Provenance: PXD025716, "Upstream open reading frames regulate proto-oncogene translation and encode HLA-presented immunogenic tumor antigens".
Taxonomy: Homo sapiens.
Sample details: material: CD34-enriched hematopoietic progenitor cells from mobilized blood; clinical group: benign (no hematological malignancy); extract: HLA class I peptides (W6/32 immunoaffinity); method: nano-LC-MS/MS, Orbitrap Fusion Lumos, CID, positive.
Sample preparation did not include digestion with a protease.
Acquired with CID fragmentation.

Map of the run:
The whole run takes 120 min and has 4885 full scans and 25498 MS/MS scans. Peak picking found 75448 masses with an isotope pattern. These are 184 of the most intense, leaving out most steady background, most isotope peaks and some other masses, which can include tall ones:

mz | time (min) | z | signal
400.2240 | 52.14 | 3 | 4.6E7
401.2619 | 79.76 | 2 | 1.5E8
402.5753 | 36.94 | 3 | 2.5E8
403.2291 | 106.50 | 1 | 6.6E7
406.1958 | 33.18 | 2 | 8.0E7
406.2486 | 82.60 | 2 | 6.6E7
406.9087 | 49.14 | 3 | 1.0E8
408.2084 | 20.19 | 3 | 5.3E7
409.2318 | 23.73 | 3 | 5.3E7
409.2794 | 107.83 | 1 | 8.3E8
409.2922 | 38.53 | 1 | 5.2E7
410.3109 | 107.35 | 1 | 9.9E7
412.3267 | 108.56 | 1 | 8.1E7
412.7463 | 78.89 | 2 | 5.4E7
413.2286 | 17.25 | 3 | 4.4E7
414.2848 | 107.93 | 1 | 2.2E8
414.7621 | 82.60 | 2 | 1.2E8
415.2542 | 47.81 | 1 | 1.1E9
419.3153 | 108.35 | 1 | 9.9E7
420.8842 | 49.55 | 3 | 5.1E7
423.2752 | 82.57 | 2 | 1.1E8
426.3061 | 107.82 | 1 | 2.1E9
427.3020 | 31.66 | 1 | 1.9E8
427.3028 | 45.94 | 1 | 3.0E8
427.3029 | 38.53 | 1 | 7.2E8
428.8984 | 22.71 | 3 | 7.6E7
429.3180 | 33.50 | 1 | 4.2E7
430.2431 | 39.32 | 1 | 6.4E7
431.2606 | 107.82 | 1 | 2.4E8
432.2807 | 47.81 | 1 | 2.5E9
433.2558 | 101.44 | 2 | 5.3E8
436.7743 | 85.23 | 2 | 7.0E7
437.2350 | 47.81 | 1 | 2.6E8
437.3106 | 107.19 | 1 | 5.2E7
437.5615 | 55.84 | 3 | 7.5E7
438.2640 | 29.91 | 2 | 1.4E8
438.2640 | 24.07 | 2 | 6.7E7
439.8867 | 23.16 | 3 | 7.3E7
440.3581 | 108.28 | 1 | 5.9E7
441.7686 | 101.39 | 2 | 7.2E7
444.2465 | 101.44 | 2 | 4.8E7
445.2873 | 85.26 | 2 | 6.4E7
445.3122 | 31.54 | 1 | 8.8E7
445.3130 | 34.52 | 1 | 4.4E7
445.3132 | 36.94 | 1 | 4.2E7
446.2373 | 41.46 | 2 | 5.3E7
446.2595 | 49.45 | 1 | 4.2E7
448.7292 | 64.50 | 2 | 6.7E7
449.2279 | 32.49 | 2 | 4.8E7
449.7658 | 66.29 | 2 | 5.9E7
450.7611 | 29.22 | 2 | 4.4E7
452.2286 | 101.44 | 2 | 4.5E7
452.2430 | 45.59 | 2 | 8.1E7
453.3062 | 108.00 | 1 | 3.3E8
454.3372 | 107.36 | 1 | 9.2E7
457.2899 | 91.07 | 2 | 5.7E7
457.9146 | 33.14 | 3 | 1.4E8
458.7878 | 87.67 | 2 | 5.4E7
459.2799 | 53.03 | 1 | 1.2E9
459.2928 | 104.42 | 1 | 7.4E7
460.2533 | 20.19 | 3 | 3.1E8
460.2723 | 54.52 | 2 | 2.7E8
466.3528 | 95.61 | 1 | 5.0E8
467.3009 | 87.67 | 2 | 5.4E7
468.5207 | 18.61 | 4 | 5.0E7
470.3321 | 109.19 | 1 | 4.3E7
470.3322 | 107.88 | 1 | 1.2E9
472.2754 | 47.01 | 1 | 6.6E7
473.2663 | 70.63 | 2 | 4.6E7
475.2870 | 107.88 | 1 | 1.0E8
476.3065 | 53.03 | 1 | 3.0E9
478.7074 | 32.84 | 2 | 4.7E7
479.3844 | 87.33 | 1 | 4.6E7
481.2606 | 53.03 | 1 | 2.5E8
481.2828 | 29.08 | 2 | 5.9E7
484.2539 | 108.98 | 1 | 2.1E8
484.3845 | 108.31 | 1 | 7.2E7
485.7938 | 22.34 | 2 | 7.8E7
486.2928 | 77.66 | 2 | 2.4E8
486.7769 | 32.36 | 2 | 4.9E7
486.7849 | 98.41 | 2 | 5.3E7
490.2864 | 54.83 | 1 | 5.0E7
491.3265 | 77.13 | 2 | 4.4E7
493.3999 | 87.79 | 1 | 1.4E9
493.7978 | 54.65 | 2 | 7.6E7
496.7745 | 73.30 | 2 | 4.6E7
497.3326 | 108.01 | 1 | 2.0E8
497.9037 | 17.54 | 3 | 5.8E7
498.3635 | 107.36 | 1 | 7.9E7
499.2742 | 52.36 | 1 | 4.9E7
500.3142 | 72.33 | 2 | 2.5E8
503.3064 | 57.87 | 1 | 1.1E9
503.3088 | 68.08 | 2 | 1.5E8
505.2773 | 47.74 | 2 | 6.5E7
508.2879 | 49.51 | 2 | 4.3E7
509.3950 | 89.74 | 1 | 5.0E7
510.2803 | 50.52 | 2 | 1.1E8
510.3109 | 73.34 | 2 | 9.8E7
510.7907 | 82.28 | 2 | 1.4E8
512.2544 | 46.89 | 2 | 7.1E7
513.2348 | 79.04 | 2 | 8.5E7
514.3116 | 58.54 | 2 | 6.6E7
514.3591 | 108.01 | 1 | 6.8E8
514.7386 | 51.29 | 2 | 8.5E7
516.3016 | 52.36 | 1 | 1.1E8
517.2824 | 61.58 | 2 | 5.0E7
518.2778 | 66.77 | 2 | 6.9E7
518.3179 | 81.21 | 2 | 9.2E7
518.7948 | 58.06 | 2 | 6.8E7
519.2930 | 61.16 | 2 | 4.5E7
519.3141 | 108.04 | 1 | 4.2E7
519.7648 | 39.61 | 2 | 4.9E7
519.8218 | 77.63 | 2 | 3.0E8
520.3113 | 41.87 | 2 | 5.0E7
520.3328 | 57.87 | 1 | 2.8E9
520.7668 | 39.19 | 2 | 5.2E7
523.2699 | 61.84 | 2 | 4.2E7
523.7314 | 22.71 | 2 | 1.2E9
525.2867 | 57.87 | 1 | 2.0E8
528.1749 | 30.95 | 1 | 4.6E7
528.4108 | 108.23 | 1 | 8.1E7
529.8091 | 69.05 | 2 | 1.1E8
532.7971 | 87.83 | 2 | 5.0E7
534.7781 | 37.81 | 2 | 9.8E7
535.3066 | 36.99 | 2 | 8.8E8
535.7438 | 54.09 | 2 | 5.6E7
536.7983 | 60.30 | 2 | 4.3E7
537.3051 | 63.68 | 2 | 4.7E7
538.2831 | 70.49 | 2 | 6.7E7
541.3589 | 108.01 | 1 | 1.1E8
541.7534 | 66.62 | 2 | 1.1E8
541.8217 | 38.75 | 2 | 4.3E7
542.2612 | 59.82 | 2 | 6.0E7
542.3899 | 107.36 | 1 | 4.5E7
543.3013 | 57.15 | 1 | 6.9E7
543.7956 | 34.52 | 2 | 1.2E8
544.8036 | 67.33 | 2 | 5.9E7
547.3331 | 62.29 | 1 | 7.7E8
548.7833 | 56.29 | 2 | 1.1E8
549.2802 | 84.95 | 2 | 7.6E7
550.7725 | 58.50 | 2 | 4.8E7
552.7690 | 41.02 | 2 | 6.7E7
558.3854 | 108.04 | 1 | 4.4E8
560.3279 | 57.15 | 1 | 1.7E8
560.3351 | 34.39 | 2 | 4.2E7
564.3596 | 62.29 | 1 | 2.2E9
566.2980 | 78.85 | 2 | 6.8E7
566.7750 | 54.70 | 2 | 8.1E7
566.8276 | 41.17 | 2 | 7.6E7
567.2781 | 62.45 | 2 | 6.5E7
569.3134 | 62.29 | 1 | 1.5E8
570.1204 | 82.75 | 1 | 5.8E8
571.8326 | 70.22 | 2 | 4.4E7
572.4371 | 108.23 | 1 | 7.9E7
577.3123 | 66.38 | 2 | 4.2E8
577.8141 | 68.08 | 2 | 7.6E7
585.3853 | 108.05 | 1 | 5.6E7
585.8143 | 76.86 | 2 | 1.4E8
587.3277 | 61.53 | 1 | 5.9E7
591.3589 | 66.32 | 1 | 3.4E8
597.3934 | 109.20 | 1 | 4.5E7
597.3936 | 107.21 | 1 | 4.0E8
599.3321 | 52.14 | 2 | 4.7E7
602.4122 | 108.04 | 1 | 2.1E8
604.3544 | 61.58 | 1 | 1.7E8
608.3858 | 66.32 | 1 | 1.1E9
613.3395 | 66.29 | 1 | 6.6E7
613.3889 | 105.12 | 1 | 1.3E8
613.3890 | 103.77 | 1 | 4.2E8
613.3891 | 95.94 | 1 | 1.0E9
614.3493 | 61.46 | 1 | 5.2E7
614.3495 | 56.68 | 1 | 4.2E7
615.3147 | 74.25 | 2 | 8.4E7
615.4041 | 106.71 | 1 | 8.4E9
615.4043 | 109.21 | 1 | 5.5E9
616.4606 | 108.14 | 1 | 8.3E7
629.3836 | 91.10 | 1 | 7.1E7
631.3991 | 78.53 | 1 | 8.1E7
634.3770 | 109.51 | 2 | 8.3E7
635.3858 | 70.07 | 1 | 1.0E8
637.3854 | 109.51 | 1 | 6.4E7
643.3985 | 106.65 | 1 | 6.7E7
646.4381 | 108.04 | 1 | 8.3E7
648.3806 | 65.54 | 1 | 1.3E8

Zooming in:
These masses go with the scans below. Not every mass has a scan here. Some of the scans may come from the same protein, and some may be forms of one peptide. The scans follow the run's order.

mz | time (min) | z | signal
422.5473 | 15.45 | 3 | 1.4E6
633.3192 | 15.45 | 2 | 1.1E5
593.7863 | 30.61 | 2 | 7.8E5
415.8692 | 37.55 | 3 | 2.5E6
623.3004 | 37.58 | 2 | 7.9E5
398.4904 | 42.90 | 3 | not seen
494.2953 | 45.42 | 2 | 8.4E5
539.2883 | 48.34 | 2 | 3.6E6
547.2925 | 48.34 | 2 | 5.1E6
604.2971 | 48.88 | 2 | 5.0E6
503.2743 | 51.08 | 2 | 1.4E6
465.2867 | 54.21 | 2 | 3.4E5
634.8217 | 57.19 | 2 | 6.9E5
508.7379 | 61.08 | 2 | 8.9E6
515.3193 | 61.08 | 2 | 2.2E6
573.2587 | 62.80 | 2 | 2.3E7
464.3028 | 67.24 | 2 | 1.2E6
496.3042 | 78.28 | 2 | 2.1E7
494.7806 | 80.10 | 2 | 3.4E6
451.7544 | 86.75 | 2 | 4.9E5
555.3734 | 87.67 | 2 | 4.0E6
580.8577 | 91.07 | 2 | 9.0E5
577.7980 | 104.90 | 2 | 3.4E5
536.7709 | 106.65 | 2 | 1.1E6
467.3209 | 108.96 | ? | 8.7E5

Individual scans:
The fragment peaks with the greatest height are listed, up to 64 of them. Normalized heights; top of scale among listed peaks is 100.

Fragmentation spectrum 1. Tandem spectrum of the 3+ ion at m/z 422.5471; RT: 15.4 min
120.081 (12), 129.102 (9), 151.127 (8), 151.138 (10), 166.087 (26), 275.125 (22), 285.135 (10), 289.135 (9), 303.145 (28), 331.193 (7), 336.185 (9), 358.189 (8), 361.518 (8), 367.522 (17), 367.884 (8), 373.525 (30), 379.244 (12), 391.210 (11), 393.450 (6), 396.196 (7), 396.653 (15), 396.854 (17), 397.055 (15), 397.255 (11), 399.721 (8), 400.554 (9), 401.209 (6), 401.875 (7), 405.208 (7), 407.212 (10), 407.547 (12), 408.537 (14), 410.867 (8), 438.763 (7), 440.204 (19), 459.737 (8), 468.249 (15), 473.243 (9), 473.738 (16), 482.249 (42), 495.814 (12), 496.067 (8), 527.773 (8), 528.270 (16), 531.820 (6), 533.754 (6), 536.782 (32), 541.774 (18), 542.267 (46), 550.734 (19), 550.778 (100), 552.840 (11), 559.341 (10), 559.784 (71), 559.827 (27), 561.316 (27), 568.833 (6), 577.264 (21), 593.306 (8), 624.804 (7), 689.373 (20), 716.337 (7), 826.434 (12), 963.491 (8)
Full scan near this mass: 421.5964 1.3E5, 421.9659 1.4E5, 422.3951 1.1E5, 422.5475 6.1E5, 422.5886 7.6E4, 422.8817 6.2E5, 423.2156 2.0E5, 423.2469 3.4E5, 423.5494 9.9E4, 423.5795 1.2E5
Hits:
  QRYLQHHHF (99%)
Protein: GRB2-related adapter protein 2 (GRAP2, O75791)
Peak assignments:
166.087: y1
303.145: y2
440.204: y3
577.264: y4
289.135: y4++
561.316: b4
689.373: b5
826.434: b6
963.491: b7
482.249: b7++
550.778: b8++
285.135: y2-H2O
336.185: b5-H2O++
405.208: b6-NH3++
473.243: b7-H2O++
473.738: b7-NH3++
541.774: b8-H2O++
542.267: b8-NH3++
275.125: internal HH
120.081: immonium F

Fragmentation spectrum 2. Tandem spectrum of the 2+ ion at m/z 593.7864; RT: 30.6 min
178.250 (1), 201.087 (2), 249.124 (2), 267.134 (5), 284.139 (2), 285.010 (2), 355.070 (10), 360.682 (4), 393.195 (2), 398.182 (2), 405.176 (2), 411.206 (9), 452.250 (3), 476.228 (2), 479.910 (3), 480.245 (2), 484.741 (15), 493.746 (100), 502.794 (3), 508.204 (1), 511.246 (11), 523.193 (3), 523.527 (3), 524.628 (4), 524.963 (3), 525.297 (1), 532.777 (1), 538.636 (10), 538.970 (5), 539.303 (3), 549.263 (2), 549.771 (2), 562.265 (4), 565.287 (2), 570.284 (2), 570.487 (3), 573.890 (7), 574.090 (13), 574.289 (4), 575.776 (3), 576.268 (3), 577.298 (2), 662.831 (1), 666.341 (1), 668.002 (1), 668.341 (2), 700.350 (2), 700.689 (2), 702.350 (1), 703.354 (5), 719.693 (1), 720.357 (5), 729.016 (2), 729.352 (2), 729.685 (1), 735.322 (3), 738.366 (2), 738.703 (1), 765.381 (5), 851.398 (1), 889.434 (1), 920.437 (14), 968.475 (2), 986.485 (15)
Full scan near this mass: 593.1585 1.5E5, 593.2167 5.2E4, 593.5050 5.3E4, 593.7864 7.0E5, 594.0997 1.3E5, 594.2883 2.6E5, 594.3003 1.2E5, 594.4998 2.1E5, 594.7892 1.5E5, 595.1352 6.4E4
Hits:
  AEPWNHGKTF (99%)
Protein: Immunoglobulin heavy constant alpha 1 (IGHA1, P01876)
Peak assignments:
267.134: y2
452.250: y4
703.354: y6
889.434: y7
986.485: y8
493.746: y8++
201.087: b2
735.322: b6
920.437: b8
511.246: b9++
249.124: y2-H2O
968.475: y8-H2O
484.741: y8-H2O++
549.263: y9-H2O++
284.139: internal PW
398.182: internal PWN
720.357: internal PWNHGK

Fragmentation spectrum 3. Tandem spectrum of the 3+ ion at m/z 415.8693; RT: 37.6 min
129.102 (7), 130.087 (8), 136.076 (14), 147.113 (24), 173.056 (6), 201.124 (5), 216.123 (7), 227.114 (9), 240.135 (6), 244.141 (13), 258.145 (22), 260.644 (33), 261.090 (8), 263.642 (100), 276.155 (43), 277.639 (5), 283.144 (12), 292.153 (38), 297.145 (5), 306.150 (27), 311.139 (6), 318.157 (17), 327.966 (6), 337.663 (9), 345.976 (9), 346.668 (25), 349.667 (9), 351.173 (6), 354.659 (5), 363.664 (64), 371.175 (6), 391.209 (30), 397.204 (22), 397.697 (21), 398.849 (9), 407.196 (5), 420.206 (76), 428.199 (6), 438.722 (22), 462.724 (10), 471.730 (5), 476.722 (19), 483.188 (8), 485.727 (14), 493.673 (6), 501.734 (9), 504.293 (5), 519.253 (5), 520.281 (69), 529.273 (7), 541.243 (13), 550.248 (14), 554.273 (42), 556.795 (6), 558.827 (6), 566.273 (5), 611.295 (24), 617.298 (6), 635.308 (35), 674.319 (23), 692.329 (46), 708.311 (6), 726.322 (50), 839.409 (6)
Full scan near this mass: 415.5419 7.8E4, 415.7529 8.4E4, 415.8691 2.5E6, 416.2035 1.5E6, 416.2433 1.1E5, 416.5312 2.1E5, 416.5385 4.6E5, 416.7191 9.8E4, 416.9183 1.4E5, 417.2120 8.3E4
Hits:
  SRFYGDLMEK (99%)
Protein: Probable ATP-dependent RNA helicase DDX23 (DDX23, Q9BUQ8)
Peak assignments:
147.113: y1
276.155: y2
407.196: y3
520.281: y4
260.644: y4++
635.308: y5
318.157: y5++
692.329: y6
346.668: y6++
428.199: y7++
501.734: y8++
244.141: b2
391.209: b3
554.273: b4
277.639: b4++
611.295: b5
306.150: b5++
726.322: b6
363.664: b6++
839.409: b7
420.206: b7++
485.727: b8++
550.248: b9++
129.102: y1-H2O
130.087: y1-NH3
258.145: y2-H2O
617.298: y5-H2O
674.319: y6-H2O
337.663: y6-H2O++
227.114: b2-NH3
297.145: b5-H2O++
708.311: b6-H2O
354.659: b6-H2O++
476.722: b8-H2O++
541.243: b9-H2O++
173.056: internal GD
261.090: internal ME
283.144: internal FY-CO
311.139: internal FY
483.188: internal FYGD
136.076: immonium Y

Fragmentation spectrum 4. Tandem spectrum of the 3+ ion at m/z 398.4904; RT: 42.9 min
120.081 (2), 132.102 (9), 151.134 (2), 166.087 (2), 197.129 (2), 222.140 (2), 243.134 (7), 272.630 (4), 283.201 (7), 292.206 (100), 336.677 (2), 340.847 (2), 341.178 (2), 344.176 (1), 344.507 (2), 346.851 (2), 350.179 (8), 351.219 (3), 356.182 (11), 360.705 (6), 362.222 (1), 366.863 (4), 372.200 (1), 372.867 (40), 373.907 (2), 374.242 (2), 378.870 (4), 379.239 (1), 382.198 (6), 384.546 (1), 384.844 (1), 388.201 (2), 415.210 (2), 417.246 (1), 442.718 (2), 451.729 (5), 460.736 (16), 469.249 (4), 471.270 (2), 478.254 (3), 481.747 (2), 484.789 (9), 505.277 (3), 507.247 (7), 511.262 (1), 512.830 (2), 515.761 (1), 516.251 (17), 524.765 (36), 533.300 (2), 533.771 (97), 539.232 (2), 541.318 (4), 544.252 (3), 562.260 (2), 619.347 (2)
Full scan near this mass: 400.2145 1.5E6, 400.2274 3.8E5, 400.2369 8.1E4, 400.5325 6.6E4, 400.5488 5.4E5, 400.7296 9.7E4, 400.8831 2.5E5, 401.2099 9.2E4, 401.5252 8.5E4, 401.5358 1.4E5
Hits: unassigned

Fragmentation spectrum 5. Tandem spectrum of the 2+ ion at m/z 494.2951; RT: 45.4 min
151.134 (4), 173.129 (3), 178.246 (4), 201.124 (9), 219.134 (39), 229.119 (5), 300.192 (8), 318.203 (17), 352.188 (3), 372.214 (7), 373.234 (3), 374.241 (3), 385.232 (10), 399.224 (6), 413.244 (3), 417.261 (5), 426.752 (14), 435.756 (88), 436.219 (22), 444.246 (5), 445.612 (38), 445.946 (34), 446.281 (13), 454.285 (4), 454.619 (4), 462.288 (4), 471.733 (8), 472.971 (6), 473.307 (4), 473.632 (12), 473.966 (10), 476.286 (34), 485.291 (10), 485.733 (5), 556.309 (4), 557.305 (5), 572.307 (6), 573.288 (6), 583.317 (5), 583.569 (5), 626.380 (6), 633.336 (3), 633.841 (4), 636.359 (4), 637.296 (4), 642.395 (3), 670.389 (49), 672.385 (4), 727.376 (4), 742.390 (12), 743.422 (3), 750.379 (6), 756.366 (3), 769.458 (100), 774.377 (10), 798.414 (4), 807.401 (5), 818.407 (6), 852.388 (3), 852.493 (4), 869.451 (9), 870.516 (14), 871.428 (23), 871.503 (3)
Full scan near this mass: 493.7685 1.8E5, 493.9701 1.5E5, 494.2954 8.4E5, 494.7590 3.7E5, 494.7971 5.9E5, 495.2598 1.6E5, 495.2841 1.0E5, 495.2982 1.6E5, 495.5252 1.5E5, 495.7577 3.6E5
Hits:
  GLELTRVTV (55%)
  IASWLVVTV (15%)
The fragments do not clearly separate these candidates.
Protein: RNA exonuclease 1 homolog (REXO1, Q8N1G1) (or a close relative), if the peptide is right
Peak assignments for the leading candidate:
219.134: y2
318.203: y3
413.244: b4
670.389: b6
769.458: b7
385.232: b7++
435.756: b8++
201.124: y2-H2O
300.192: y3-H2O
852.493: b8-H2O
426.752: b8-H2O++
642.395: a6
485.291: parent-H2O++
Likely also present: VIDGHIYAV (2+, m/z 493.77): y3 352.188, y7 774.377, b7 798.414, b8 869.451

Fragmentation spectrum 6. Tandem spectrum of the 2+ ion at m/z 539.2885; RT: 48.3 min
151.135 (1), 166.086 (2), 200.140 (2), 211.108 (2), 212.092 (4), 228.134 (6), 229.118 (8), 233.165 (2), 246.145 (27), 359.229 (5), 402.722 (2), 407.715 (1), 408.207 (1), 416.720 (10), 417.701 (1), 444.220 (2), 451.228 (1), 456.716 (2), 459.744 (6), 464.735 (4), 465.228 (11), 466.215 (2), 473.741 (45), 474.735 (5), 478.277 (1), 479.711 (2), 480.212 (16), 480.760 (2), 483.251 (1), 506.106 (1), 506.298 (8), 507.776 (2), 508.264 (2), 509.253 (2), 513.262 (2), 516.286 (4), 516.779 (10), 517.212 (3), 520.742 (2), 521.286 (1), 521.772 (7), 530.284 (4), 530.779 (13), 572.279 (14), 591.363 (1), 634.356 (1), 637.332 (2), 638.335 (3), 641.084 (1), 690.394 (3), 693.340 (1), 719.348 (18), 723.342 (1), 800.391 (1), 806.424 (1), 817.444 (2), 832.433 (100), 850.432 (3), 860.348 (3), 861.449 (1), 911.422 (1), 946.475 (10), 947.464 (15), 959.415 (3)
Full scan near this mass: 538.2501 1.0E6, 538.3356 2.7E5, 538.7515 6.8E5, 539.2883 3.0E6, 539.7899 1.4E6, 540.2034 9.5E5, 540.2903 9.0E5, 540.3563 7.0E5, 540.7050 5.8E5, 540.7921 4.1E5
Hits:
  ARSEQFINL (99%)
Protein: Calpain-1 catalytic subunit (CAPN1, P07384)
Peak assignments:
246.145: y2
359.229: y3
506.298: y4
634.356: y5
850.432: y7
444.220: b4
572.279: b5
719.348: b6
832.433: b7
416.720: b7++
946.475: b8
473.741: b8++
228.134: y2-H2O
229.118: y2-NH3
407.715: b7-H2O++
408.207: b7-NH3++
464.735: b8-H2O++
465.228: b8-NH3++
530.284: parent-H2O++
530.779: parent-NH3++

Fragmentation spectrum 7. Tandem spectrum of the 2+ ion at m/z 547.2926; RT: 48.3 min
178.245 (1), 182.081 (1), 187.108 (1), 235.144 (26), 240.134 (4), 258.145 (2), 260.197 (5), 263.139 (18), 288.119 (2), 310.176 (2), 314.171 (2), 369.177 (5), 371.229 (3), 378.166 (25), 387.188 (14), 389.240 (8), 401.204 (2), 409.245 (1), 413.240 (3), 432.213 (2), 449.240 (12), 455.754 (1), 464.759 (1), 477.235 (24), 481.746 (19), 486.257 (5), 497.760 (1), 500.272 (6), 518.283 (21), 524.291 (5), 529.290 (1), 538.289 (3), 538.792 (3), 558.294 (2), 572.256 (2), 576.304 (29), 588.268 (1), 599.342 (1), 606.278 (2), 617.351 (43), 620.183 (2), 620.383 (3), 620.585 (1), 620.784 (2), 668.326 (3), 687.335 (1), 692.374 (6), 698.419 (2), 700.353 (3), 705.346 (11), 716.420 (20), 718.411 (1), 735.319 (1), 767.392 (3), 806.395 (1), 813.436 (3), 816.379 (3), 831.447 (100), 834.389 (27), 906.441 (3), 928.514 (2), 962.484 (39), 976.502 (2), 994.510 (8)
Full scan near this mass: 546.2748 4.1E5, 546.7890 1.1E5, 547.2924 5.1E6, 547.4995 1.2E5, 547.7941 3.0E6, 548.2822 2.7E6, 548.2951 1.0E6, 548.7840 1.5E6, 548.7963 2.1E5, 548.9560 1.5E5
Hits:
  VYDVVEEKL (99%)
Protein: Tyrosine-protein phosphatase non-receptor type 4 (PTPN4, P29074)
Peak assignments:
260.197: y2
389.240: y3
518.283: y4
617.351: y5
716.420: y6
831.447: y7
994.510: y8
497.760: y8++
263.139: b2
378.166: b3
477.235: b4
576.304: b5
705.346: b6
834.389: b7
962.484: b8
481.746: b8++
371.229: y3-H2O
500.272: y4-H2O
599.342: y5-H2O
813.436: y7-H2O
976.502: y8-H2O
558.294: b5-H2O
687.335: b6-H2O
816.379: b7-H2O
235.144: a2
449.240: a4
806.395: a7
538.289: parent-H2O++
240.134: internal EK-H2O
258.145: internal EK
314.171: internal DVV
369.177: internal EEK-H2O
387.188: internal EEK
486.257: internal VEEK
538.792: parent-H2O++ iso1

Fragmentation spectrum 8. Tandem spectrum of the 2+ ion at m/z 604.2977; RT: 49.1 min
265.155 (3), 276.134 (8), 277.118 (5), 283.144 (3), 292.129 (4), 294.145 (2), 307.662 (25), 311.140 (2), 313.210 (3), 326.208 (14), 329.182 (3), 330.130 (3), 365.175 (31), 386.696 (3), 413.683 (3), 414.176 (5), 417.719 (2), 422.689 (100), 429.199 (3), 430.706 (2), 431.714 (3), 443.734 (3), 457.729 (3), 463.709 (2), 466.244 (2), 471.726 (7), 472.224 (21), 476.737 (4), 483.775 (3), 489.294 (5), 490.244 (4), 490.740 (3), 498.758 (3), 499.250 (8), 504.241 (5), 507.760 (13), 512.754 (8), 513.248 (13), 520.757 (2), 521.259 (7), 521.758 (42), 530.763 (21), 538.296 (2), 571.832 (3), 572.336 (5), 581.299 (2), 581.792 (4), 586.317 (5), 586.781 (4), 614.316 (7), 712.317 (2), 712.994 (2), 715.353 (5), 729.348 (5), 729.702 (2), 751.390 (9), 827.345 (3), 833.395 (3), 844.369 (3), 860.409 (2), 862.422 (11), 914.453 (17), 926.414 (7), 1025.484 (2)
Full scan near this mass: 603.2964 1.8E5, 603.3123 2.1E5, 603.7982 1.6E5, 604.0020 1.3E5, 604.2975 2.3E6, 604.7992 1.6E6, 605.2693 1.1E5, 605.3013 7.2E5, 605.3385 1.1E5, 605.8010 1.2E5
Hits:
  GRFKDFYQF (99%)
Protein: DCN1-like protein 1 (DCUN1D1, Q96GG9)
Peak assignments:
294.145: y2
489.294: b4
751.390: b6
914.453: b7
457.729: b7++
521.758: b8++
276.134: y2-H2O
277.118: y2-NH3
1025.484: b8-NH3
512.754: b8-H2O++
513.248: b8-NH3++

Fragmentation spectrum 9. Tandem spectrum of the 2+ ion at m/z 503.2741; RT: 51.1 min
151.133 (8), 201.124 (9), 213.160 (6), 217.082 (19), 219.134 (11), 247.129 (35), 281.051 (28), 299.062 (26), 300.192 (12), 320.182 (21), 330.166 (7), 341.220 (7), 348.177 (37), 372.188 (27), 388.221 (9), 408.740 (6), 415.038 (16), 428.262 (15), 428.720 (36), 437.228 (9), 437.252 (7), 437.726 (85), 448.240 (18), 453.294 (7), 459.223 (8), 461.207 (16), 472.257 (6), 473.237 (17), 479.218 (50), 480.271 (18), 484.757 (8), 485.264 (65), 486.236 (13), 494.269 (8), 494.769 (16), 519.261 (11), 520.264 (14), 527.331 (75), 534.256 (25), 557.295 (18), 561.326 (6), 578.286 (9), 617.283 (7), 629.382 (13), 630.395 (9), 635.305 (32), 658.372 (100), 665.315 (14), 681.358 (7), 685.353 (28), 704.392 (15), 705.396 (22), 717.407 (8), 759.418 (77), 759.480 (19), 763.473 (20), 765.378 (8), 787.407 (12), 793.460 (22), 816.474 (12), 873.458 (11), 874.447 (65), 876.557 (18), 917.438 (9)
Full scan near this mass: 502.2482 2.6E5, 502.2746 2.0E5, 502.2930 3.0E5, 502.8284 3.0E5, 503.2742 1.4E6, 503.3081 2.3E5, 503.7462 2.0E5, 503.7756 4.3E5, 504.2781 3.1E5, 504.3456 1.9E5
Hits:
  GRLTVMTDL (99%)
Protein: Vesicular integral-membrane protein VIP36 (LMAN2, Q12907)
Peak assignments:
247.129: y2
348.177: y3
479.218: y4
578.286: y5
428.262: b4
527.331: b5
658.372: b6
759.418: b7
874.447: b8
437.726: b8++
330.166: y3-H2O
461.207: y4-H2O
428.720: b8-H2O++
494.269: parent-H2O++
201.124: internal TV
217.082: internal TD

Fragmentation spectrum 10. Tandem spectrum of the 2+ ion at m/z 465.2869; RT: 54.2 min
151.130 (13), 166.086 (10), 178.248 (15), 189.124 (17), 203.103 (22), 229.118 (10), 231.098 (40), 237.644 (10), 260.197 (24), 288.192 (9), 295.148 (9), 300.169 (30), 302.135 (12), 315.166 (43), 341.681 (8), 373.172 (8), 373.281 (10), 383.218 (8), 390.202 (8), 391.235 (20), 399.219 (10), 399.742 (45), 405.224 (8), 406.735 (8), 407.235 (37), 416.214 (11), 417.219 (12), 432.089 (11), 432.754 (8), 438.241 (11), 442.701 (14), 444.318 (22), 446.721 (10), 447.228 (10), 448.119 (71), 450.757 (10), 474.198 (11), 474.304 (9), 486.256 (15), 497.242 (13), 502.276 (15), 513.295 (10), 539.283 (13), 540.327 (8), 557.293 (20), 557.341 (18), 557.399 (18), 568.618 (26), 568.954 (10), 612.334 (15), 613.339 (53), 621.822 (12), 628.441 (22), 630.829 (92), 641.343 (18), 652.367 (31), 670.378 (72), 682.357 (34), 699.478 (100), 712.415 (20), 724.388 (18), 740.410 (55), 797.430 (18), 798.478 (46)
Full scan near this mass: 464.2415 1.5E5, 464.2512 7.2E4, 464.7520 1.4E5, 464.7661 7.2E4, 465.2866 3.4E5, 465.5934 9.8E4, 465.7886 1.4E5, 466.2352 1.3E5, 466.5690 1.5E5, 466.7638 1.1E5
Hits:
  TEAALALKL (99%)
Protein: Dysferlin (DYSF, O75923)
Peak assignments:
260.197: y2
373.281: y3
444.318: y4
557.399: y5
628.441: y6
699.478: y7
231.098: b2
302.135: b3
373.172: b4
486.256: b5
557.293: b6
670.378: b7
798.478: b8
399.742: b8++
539.283: b6-H2O
652.367: b7-H2O
203.103: a2

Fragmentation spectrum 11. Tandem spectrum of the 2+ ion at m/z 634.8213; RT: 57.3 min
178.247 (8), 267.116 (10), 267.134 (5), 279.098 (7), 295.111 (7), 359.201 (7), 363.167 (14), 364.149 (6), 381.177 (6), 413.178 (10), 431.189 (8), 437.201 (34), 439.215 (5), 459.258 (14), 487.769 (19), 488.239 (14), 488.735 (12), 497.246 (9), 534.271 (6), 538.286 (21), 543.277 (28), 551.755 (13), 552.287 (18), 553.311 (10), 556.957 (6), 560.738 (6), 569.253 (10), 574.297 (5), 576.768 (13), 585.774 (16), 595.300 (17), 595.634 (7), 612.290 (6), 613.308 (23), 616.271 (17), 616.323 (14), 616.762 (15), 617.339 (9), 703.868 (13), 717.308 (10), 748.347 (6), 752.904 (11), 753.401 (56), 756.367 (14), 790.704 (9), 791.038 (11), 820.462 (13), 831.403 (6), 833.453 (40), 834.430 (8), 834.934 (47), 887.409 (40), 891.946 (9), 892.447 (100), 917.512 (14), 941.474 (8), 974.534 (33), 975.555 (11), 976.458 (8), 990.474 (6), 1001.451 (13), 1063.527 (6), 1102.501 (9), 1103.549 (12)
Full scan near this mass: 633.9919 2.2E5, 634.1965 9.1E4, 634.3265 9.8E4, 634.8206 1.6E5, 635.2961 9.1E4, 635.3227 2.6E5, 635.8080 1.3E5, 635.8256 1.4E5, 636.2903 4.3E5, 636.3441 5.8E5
Hits:
  MYGPPGTGKTLF (90%)
Protein: ATPase family AAA domain-containing protein 3A (ATAD3A, Q9NVI7)
Peak assignments:
820.462: y8
917.512: y9
459.258: y9++
974.534: y10
487.769: y10++
295.111: b2
990.474: b10
1103.549: b11
552.287: b11++
543.277: b11-H2O++
267.116: a2

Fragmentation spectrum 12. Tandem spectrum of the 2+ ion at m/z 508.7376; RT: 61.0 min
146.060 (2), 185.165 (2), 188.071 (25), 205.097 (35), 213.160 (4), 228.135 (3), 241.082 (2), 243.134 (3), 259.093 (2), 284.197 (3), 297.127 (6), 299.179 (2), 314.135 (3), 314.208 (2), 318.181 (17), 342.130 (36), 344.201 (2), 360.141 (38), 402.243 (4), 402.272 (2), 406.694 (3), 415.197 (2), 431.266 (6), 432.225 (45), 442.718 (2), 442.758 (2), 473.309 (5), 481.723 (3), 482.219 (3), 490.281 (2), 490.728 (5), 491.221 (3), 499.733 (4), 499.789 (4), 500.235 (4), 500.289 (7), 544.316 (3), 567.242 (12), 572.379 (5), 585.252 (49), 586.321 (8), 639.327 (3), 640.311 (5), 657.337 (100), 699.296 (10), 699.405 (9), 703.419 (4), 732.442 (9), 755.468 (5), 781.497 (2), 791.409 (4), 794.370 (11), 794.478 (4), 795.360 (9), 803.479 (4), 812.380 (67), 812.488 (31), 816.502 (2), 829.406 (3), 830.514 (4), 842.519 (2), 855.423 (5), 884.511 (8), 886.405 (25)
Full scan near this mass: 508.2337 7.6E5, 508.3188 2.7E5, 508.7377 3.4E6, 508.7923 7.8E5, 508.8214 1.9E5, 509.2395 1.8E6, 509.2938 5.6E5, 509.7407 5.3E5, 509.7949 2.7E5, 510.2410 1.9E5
Hits:
  EETPGANLW (99%)
Protein: Immunoglobulin heavy constant alpha 1 (IGHA1, P01876) (or a close relative)
Peak assignments:
205.097: y1
318.181: y2
432.225: y3
657.337: y6
259.093: b2
360.141: b3
585.252: b6
699.296: b7
812.380: b8
415.197: y3-NH3
640.311: y6-NH3
241.082: b2-H2O
342.130: b3-H2O
567.242: b6-H2O
794.370: b8-H2O
795.360: b8-NH3
499.733: parent-H2O++
228.135: internal NL
500.235: parent-H2O++ iso1
Likely also present: GESKAILLW (2+, m/z 508.79): y3 431.266, b6 586.321, b7 699.405, b8 812.488, y7 830.514

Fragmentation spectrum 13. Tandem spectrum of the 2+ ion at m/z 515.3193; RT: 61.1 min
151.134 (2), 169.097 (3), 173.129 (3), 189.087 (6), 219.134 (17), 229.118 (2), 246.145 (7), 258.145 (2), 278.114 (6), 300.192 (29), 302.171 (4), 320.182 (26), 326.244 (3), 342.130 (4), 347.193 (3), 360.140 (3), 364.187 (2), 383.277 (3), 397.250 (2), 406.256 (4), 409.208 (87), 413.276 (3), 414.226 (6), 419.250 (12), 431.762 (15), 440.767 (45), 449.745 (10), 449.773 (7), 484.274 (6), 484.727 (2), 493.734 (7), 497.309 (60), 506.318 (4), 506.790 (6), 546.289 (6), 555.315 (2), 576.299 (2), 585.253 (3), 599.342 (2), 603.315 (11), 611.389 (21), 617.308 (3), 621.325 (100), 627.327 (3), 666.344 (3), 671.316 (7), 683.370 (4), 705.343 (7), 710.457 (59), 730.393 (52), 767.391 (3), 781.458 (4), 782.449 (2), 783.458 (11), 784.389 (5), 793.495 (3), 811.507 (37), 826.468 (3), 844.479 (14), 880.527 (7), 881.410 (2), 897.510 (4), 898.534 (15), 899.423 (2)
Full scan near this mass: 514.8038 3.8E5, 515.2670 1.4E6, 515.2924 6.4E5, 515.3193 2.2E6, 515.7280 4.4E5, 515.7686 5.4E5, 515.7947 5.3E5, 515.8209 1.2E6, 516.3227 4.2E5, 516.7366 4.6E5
Hits:
  RLLEVVTSI (99%)
Protein: ADP-dependent glucokinase (ADPGK, Q9BRR6)
Peak assignments:
219.134: y2
320.182: y3
419.250: y4
383.277: b3
611.389: b5
710.457: b6
811.507: b7
406.256: b7++
898.534: b8
449.773: b8++
302.171: y3-H2O
793.495: b7-H2O
397.250: b7-H2O++
880.527: b8-H2O
440.767: b8-H2O++
506.318: parent-H2O++
300.192: internal VVT
Likely also present: ALADIAQSQL (2+, m/z 515.28): y3 347.193, b5 484.274, y5 546.289, b6 555.315, b7 683.370

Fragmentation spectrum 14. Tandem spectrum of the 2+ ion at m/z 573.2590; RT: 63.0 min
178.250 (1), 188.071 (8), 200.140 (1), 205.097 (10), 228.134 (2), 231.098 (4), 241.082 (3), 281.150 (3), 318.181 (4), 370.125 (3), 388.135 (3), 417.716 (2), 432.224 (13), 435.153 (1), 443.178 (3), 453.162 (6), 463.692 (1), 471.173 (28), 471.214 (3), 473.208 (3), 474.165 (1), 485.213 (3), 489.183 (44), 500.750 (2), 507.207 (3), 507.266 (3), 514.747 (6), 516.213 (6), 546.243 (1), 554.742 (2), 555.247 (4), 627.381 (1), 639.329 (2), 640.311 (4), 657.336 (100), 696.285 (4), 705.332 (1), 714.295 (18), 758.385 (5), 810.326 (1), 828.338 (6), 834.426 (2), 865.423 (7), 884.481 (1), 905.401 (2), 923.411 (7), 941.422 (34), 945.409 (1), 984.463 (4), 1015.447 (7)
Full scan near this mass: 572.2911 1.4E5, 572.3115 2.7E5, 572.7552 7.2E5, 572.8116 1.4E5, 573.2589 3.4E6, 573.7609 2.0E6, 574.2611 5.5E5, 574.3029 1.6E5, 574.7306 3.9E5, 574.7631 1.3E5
Relative to scan 12, this peptide measures about 129.04 Da heavier. The peaks in common include that scan's y1, y2, y3 and y6. Moved by the same mass: scan 12's b2 to 388.135 (b3 here), b3 to 489.183 (b4 here), b6 to 714.295 (b7 here), b7 to 828.338 (b8 here), b8 to 941.422 (b9 here).
Hits:
  EEETPGANLW (99%)
Protein: Immunoglobulin heavy constant alpha 1 (IGHA1, P01876) (or a close relative)
Peak assignments:
205.097: y1
318.181: y2
432.224: y3
657.336: y6
758.385: y7
388.135: b3
489.183: b4
714.295: b7
828.338: b8
941.422: b9
640.311: y6-NH3
241.082: b2-H2O
370.125: b3-H2O
471.173: b4-H2O
696.285: b7-H2O
810.326: b8-H2O
923.411: b9-H2O
231.098: a2
200.140: internal NL-CO
228.134: internal NL

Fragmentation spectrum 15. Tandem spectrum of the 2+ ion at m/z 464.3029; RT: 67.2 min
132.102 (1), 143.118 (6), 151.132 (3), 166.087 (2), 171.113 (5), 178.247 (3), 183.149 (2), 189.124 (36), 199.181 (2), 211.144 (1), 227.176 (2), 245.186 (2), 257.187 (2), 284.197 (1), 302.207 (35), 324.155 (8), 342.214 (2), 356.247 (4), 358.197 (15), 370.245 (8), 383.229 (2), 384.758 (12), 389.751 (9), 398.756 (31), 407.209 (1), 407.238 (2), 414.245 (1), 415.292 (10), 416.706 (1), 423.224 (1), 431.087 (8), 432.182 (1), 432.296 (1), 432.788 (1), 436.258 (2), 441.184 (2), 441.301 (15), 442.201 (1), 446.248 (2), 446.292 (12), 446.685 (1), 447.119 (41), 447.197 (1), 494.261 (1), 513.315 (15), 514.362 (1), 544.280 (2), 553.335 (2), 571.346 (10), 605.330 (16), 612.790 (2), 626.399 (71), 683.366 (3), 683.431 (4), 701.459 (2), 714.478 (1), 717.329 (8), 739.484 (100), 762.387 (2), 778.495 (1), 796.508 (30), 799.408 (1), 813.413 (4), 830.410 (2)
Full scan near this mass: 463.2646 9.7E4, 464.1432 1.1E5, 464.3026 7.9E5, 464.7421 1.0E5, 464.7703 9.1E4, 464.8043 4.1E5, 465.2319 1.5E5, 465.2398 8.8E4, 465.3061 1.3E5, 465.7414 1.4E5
Hits:
  GRLSVILGL (99%)
Protein: TELO2-interacting protein 2 (TTI2, Q6NXR4)
Peak assignments:
132.102: y1
189.124: y2
302.207: y3
415.292: y4
514.362: y5
714.478: y7
414.245: b4
513.315: b5
626.399: b6
739.484: b7
370.245: b7++
796.508: b8
398.756: b8++
171.113: y2-H2O
284.197: y3-H2O
778.495: b8-H2O
389.751: b8-H2O++
199.181: internal IL-CO
227.176: internal IL

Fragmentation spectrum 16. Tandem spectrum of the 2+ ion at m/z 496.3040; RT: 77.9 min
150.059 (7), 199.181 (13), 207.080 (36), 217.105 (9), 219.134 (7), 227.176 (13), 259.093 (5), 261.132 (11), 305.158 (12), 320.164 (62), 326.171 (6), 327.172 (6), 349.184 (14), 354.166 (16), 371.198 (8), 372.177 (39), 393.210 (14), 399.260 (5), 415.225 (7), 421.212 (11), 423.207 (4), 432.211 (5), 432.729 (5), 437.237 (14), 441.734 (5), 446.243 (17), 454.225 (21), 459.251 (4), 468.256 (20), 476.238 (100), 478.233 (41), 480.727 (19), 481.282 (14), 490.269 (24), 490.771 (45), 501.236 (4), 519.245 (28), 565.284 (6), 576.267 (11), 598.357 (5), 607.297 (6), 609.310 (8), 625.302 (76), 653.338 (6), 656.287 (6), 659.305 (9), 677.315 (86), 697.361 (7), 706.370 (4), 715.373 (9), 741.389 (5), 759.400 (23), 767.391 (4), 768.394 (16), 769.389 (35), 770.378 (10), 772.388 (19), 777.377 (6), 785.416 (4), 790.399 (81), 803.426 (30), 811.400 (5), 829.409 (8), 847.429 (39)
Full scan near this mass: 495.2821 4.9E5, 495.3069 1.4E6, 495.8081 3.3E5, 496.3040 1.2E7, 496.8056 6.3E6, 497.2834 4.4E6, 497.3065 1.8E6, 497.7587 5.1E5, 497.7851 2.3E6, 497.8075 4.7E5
Hits:
  FLLKAVIGM (90%)
Protein: Mitochondrial 2-oxoglutarate/malate carrier protein (SLC25A11, Q02978)
Peak assignments:
150.059: y1
207.080: y2
320.164: y3
490.269: y5

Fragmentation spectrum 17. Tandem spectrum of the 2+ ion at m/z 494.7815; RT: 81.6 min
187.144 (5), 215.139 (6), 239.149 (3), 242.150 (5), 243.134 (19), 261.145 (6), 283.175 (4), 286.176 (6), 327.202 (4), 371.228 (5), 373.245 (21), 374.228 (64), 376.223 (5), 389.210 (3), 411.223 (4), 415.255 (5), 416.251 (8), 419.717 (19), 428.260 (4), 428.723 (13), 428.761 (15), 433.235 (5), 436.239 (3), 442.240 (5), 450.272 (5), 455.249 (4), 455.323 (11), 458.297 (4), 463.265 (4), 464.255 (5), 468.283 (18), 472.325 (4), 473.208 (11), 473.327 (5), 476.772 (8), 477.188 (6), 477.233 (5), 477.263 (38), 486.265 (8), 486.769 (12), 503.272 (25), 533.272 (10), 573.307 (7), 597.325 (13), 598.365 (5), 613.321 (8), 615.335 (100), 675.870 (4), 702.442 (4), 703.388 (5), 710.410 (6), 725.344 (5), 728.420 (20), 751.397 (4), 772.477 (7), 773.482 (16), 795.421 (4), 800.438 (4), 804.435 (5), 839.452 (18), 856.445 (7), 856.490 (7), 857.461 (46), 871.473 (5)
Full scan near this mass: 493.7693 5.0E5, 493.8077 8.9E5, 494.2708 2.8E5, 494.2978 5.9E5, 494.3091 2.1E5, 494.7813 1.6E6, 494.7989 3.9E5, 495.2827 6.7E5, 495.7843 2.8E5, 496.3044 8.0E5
Hits:
  ALTSLELEL (99%)
Protein: Cbp/p300-interacting transactivator 4 (CITED4, Q96RK1)
Peak assignments:
261.145: y2
374.228: y3
503.272: y4
703.388: y6
804.435: y7
286.176: b3
615.335: b6
728.420: b7
857.461: b8
243.134: y2-H2O
468.283: b5-H2O
597.325: b6-H2O
710.410: b7-H2O
839.452: b8-H2O
486.265: parent-NH3++
415.255: internal LTSL
Likely also present: TLMNLGGLAV (2+, m/z 494.78): b2 215.139, y5 416.251, b5 573.307, b8 800.438, b9 871.473

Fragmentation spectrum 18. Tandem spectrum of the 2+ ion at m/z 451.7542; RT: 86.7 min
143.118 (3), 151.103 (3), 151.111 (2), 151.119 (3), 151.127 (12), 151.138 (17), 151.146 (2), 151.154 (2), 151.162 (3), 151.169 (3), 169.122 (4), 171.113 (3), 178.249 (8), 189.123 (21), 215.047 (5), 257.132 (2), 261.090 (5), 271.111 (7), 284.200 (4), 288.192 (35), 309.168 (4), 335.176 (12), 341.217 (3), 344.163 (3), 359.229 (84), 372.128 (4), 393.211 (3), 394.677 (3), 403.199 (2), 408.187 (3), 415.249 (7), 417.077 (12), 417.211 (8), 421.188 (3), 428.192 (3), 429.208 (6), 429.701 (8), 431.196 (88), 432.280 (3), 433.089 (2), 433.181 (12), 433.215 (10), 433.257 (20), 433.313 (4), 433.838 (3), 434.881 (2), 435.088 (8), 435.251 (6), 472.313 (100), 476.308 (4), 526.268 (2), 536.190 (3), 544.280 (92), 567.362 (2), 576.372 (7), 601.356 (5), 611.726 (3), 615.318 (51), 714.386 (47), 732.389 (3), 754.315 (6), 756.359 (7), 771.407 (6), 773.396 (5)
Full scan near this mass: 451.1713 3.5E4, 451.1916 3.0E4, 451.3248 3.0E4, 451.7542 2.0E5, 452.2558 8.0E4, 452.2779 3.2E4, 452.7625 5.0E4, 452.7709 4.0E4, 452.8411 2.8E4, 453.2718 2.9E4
Hits:
  GIMELAVGL (99%)
Protein: Cytochrome c oxidase subunit 8A, mitochondrial (COX8A, P10176)
Peak assignments:
189.123: y2
288.192: y3
359.229: y4
472.313: y5
601.356: y6
732.389: y7
171.113: b2
431.196: b4
544.280: b5
615.318: b6
714.386: b7
771.407: b8
341.217: y4-H2O
526.268: b5-H2O
143.118: a2
403.199: a4
261.090: internal ME

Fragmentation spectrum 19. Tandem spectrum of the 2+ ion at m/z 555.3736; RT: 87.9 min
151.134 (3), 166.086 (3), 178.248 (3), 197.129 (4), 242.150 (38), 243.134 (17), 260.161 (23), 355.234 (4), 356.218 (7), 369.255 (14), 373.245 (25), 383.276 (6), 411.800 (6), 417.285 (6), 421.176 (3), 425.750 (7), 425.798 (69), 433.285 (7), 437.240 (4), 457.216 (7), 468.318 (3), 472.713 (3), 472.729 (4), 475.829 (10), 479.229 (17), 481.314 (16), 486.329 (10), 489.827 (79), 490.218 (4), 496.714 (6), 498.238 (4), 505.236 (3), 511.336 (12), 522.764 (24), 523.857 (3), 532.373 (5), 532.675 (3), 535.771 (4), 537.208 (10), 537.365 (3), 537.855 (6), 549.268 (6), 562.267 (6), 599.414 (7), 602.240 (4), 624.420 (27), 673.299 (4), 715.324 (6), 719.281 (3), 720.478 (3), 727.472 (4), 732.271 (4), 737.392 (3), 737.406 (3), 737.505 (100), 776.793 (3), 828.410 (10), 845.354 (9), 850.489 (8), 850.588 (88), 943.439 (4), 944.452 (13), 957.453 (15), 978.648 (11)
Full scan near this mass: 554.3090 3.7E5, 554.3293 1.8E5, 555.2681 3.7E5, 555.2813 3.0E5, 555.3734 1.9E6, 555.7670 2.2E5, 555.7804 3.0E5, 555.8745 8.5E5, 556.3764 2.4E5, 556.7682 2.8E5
Hits:
  RLLQLLLQL (99%)
Protein: ADP-ribosyl cyclase/cyclic ADP-ribose hydrolase 2 (BST1, Q10588)
Peak assignments:
260.161: y2
373.245: y3
486.329: y4
599.414: y5
727.472: y6
383.276: b3
511.336: b4
624.420: b5
737.505: b6
369.255: b6++
850.588: b7
425.798: b7++
978.648: b8
489.827: b8++
242.150: y2-H2O
243.134: y2-NH3
355.234: y3-H2O
356.218: y3-NH3
468.318: y4-H2O
720.478: b6-NH3
417.285: b7-NH3++
481.314: b8-NH3++

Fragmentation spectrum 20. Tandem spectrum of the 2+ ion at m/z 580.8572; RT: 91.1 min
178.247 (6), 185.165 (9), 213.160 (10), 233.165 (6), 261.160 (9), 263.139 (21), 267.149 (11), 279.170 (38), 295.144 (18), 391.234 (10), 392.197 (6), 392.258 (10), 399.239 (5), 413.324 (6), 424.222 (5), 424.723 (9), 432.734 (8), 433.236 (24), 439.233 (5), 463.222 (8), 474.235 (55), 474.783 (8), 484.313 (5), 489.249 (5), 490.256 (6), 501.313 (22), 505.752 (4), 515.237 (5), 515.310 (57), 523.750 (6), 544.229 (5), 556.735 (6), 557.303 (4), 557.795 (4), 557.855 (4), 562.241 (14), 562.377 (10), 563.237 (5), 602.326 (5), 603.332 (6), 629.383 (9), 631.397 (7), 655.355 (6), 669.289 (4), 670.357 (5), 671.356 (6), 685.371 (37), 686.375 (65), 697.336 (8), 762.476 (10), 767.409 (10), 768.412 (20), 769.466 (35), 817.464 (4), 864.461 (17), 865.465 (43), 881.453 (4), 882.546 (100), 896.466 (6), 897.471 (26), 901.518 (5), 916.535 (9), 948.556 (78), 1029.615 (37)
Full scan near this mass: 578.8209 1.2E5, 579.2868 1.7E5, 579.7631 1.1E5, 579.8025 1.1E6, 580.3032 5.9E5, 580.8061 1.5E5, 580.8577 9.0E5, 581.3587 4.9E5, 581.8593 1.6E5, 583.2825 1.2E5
Hits:
  VLWKEILFL (99%)
Protein: Protein GPR108 (GPR108, Q9NPR9)
Peak assignments:
279.170: y2
392.258: y3
762.476: y6
948.556: y7
474.783: y7++
213.160: b2
399.239: b3
769.466: b6
882.546: b7
1029.615: b8
515.310: b8++
261.160: y2-H2O
185.165: a2
484.313: internal KEIL
Likely also present: FFPPPVPNPF (2+, m/z 579.80): y2 263.139, b2 295.144, b3 392.197, y4 474.235, b4 489.249, y6 670.357, b6 685.371, y7 767.409, y8 864.461, b8 896.466

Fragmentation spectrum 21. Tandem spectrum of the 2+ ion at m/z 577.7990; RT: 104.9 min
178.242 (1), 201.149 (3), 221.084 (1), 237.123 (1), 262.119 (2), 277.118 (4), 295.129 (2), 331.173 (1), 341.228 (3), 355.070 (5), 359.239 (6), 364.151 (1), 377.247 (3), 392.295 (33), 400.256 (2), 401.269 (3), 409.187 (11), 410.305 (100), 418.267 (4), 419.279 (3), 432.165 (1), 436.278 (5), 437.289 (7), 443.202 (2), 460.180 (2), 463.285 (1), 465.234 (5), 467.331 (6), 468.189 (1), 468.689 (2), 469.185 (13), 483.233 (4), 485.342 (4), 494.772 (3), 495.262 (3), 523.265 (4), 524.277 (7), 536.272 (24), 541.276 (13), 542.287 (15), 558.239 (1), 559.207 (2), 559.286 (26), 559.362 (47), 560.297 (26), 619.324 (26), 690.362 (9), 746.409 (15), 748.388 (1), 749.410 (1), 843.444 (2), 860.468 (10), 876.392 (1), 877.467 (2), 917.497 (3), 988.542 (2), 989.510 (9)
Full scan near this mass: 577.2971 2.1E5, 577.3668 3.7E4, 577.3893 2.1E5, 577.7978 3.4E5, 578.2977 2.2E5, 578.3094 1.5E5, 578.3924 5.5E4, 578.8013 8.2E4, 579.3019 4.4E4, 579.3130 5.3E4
Hits:
  NFFPIAGLEF (99%)
Protein: DmX-like protein 2 (DMXL2, Q8TDJ6)
Peak assignments:
295.129: y2
465.234: y4
536.272: y5
746.409: y7
262.119: b2
409.187: b3
619.324: b5
690.362: b6
860.468: b8
989.510: b9
277.118: y2-H2O
843.444: b8-NH3

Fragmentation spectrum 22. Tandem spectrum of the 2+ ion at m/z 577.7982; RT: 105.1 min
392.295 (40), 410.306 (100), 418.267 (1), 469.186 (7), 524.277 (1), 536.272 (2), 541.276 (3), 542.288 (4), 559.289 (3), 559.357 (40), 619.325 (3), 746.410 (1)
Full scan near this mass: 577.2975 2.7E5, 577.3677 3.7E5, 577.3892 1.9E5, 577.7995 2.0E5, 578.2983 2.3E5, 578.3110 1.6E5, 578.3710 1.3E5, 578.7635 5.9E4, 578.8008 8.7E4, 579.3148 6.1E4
Same precursor as scan 21 and at about the same time. Shared peaks include scan 21's b5, y5 and y7.
Hits:
  NFFPIAGLEF (60%)
Protein: DmX-like protein 2 (DMXL2, Q8TDJ6), if the peptide is right
Peak assignments:
536.272: y5
746.410: y7
619.325: b5

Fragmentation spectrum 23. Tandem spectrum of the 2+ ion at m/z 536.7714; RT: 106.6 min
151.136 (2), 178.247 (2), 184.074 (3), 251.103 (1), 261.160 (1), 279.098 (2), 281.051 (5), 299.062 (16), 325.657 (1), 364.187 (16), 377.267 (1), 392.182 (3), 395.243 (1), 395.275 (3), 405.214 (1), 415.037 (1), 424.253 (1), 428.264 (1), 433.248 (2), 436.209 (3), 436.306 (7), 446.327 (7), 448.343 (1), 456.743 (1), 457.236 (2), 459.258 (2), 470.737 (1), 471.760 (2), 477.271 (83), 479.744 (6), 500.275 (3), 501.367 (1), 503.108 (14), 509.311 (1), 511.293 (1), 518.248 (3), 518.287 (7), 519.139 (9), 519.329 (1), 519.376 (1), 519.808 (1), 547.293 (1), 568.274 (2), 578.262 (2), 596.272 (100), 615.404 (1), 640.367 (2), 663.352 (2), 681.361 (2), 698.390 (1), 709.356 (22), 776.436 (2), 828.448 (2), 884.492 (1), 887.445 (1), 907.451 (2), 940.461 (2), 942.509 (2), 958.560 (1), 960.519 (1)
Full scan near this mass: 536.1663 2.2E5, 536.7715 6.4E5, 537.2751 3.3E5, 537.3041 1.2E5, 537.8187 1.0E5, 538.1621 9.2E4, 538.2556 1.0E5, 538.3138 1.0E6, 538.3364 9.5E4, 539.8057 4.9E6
Hits:
  DYLGFLPTF (99%)
Protein: Dysferlin (DYSF, O75923)
Peak assignments:
364.187: y3
477.271: y4
681.361: y6
279.098: b2
392.182: b3
596.272: b5
709.356: b6
907.451: b8
459.258: y4-H2O
663.352: y6-H2O
776.436: y7-H2O
578.262: b5-H2O
251.103: a2
568.274: a5
261.160: internal FL

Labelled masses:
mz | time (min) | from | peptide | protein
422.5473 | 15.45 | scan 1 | QRYLQHHHF | GRAP2
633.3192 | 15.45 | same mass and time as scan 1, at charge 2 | QRYLQHHHF | GRAP2
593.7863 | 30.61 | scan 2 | AEPWNHGKTF | IGHA1
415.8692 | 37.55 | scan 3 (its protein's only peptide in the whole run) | SRFYGDLMEK | DDX23 (rests on one peptide)
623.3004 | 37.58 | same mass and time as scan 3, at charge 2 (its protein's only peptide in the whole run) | SRFYGDLMEK | DDX23 (rests on one peptide)
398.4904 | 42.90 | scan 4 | unknown | -
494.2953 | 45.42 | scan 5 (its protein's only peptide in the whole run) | GLELTRVTV (uncertain) | REXO1 (or a close relative), if the peptide is right (rests on one peptide)
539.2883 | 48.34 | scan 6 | ARSEQFINL | CAPN1
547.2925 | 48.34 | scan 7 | VYDVVEEKL | PTPN4
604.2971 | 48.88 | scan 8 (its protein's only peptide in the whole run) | GRFKDFYQF | DCUN1D1 (rests on one peptide)
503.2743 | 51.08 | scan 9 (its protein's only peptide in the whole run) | GRLTVMTDL | LMAN2 (rests on one peptide)
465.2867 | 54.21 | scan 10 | TEAALALKL | DYSF
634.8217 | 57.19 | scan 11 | MYGPPGTGKTLF | ATAD3A
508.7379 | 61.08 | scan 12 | EETPGANLW | IGHA1 (or a close relative)
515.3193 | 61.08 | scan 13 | RLLEVVTSI | ADPGK
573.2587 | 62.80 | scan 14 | EEETPGANLW | IGHA1 (or a close relative)
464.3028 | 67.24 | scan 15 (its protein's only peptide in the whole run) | GRLSVILGL | TTI2 (rests on one peptide)
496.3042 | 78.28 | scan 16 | FLLKAVIGM | SLC25A11
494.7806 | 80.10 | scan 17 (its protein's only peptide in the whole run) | ALTSLELEL | CITED4 (rests on one peptide)
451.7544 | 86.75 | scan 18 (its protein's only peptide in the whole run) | GIMELAVGL | COX8A (rests on one peptide)
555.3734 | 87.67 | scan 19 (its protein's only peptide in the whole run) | RLLQLLLQL | BST1 (rests on one peptide)
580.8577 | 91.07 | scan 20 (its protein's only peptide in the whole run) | VLWKEILFL | GPR108 (rests on one peptide)
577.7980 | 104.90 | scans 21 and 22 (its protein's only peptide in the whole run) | NFFPIAGLEF | DMXL2 (rests on one peptide)
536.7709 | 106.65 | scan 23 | DYLGFLPTF | DYSF
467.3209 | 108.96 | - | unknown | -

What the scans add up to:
- Scans 2, 12 and 14: 3 peptides of Immunoglobulin heavy constant alpha 1 (IGHA1, P01876). These scans cover residues 193-202 and 352-361 of its 398 residues. 2 of the peptides could also come from a close relative.
- Scans 10 and 23: 2 peptides of Dysferlin (DYSF, O75923). These scans cover residues 510-518 and 752-760 of its 2080 residues.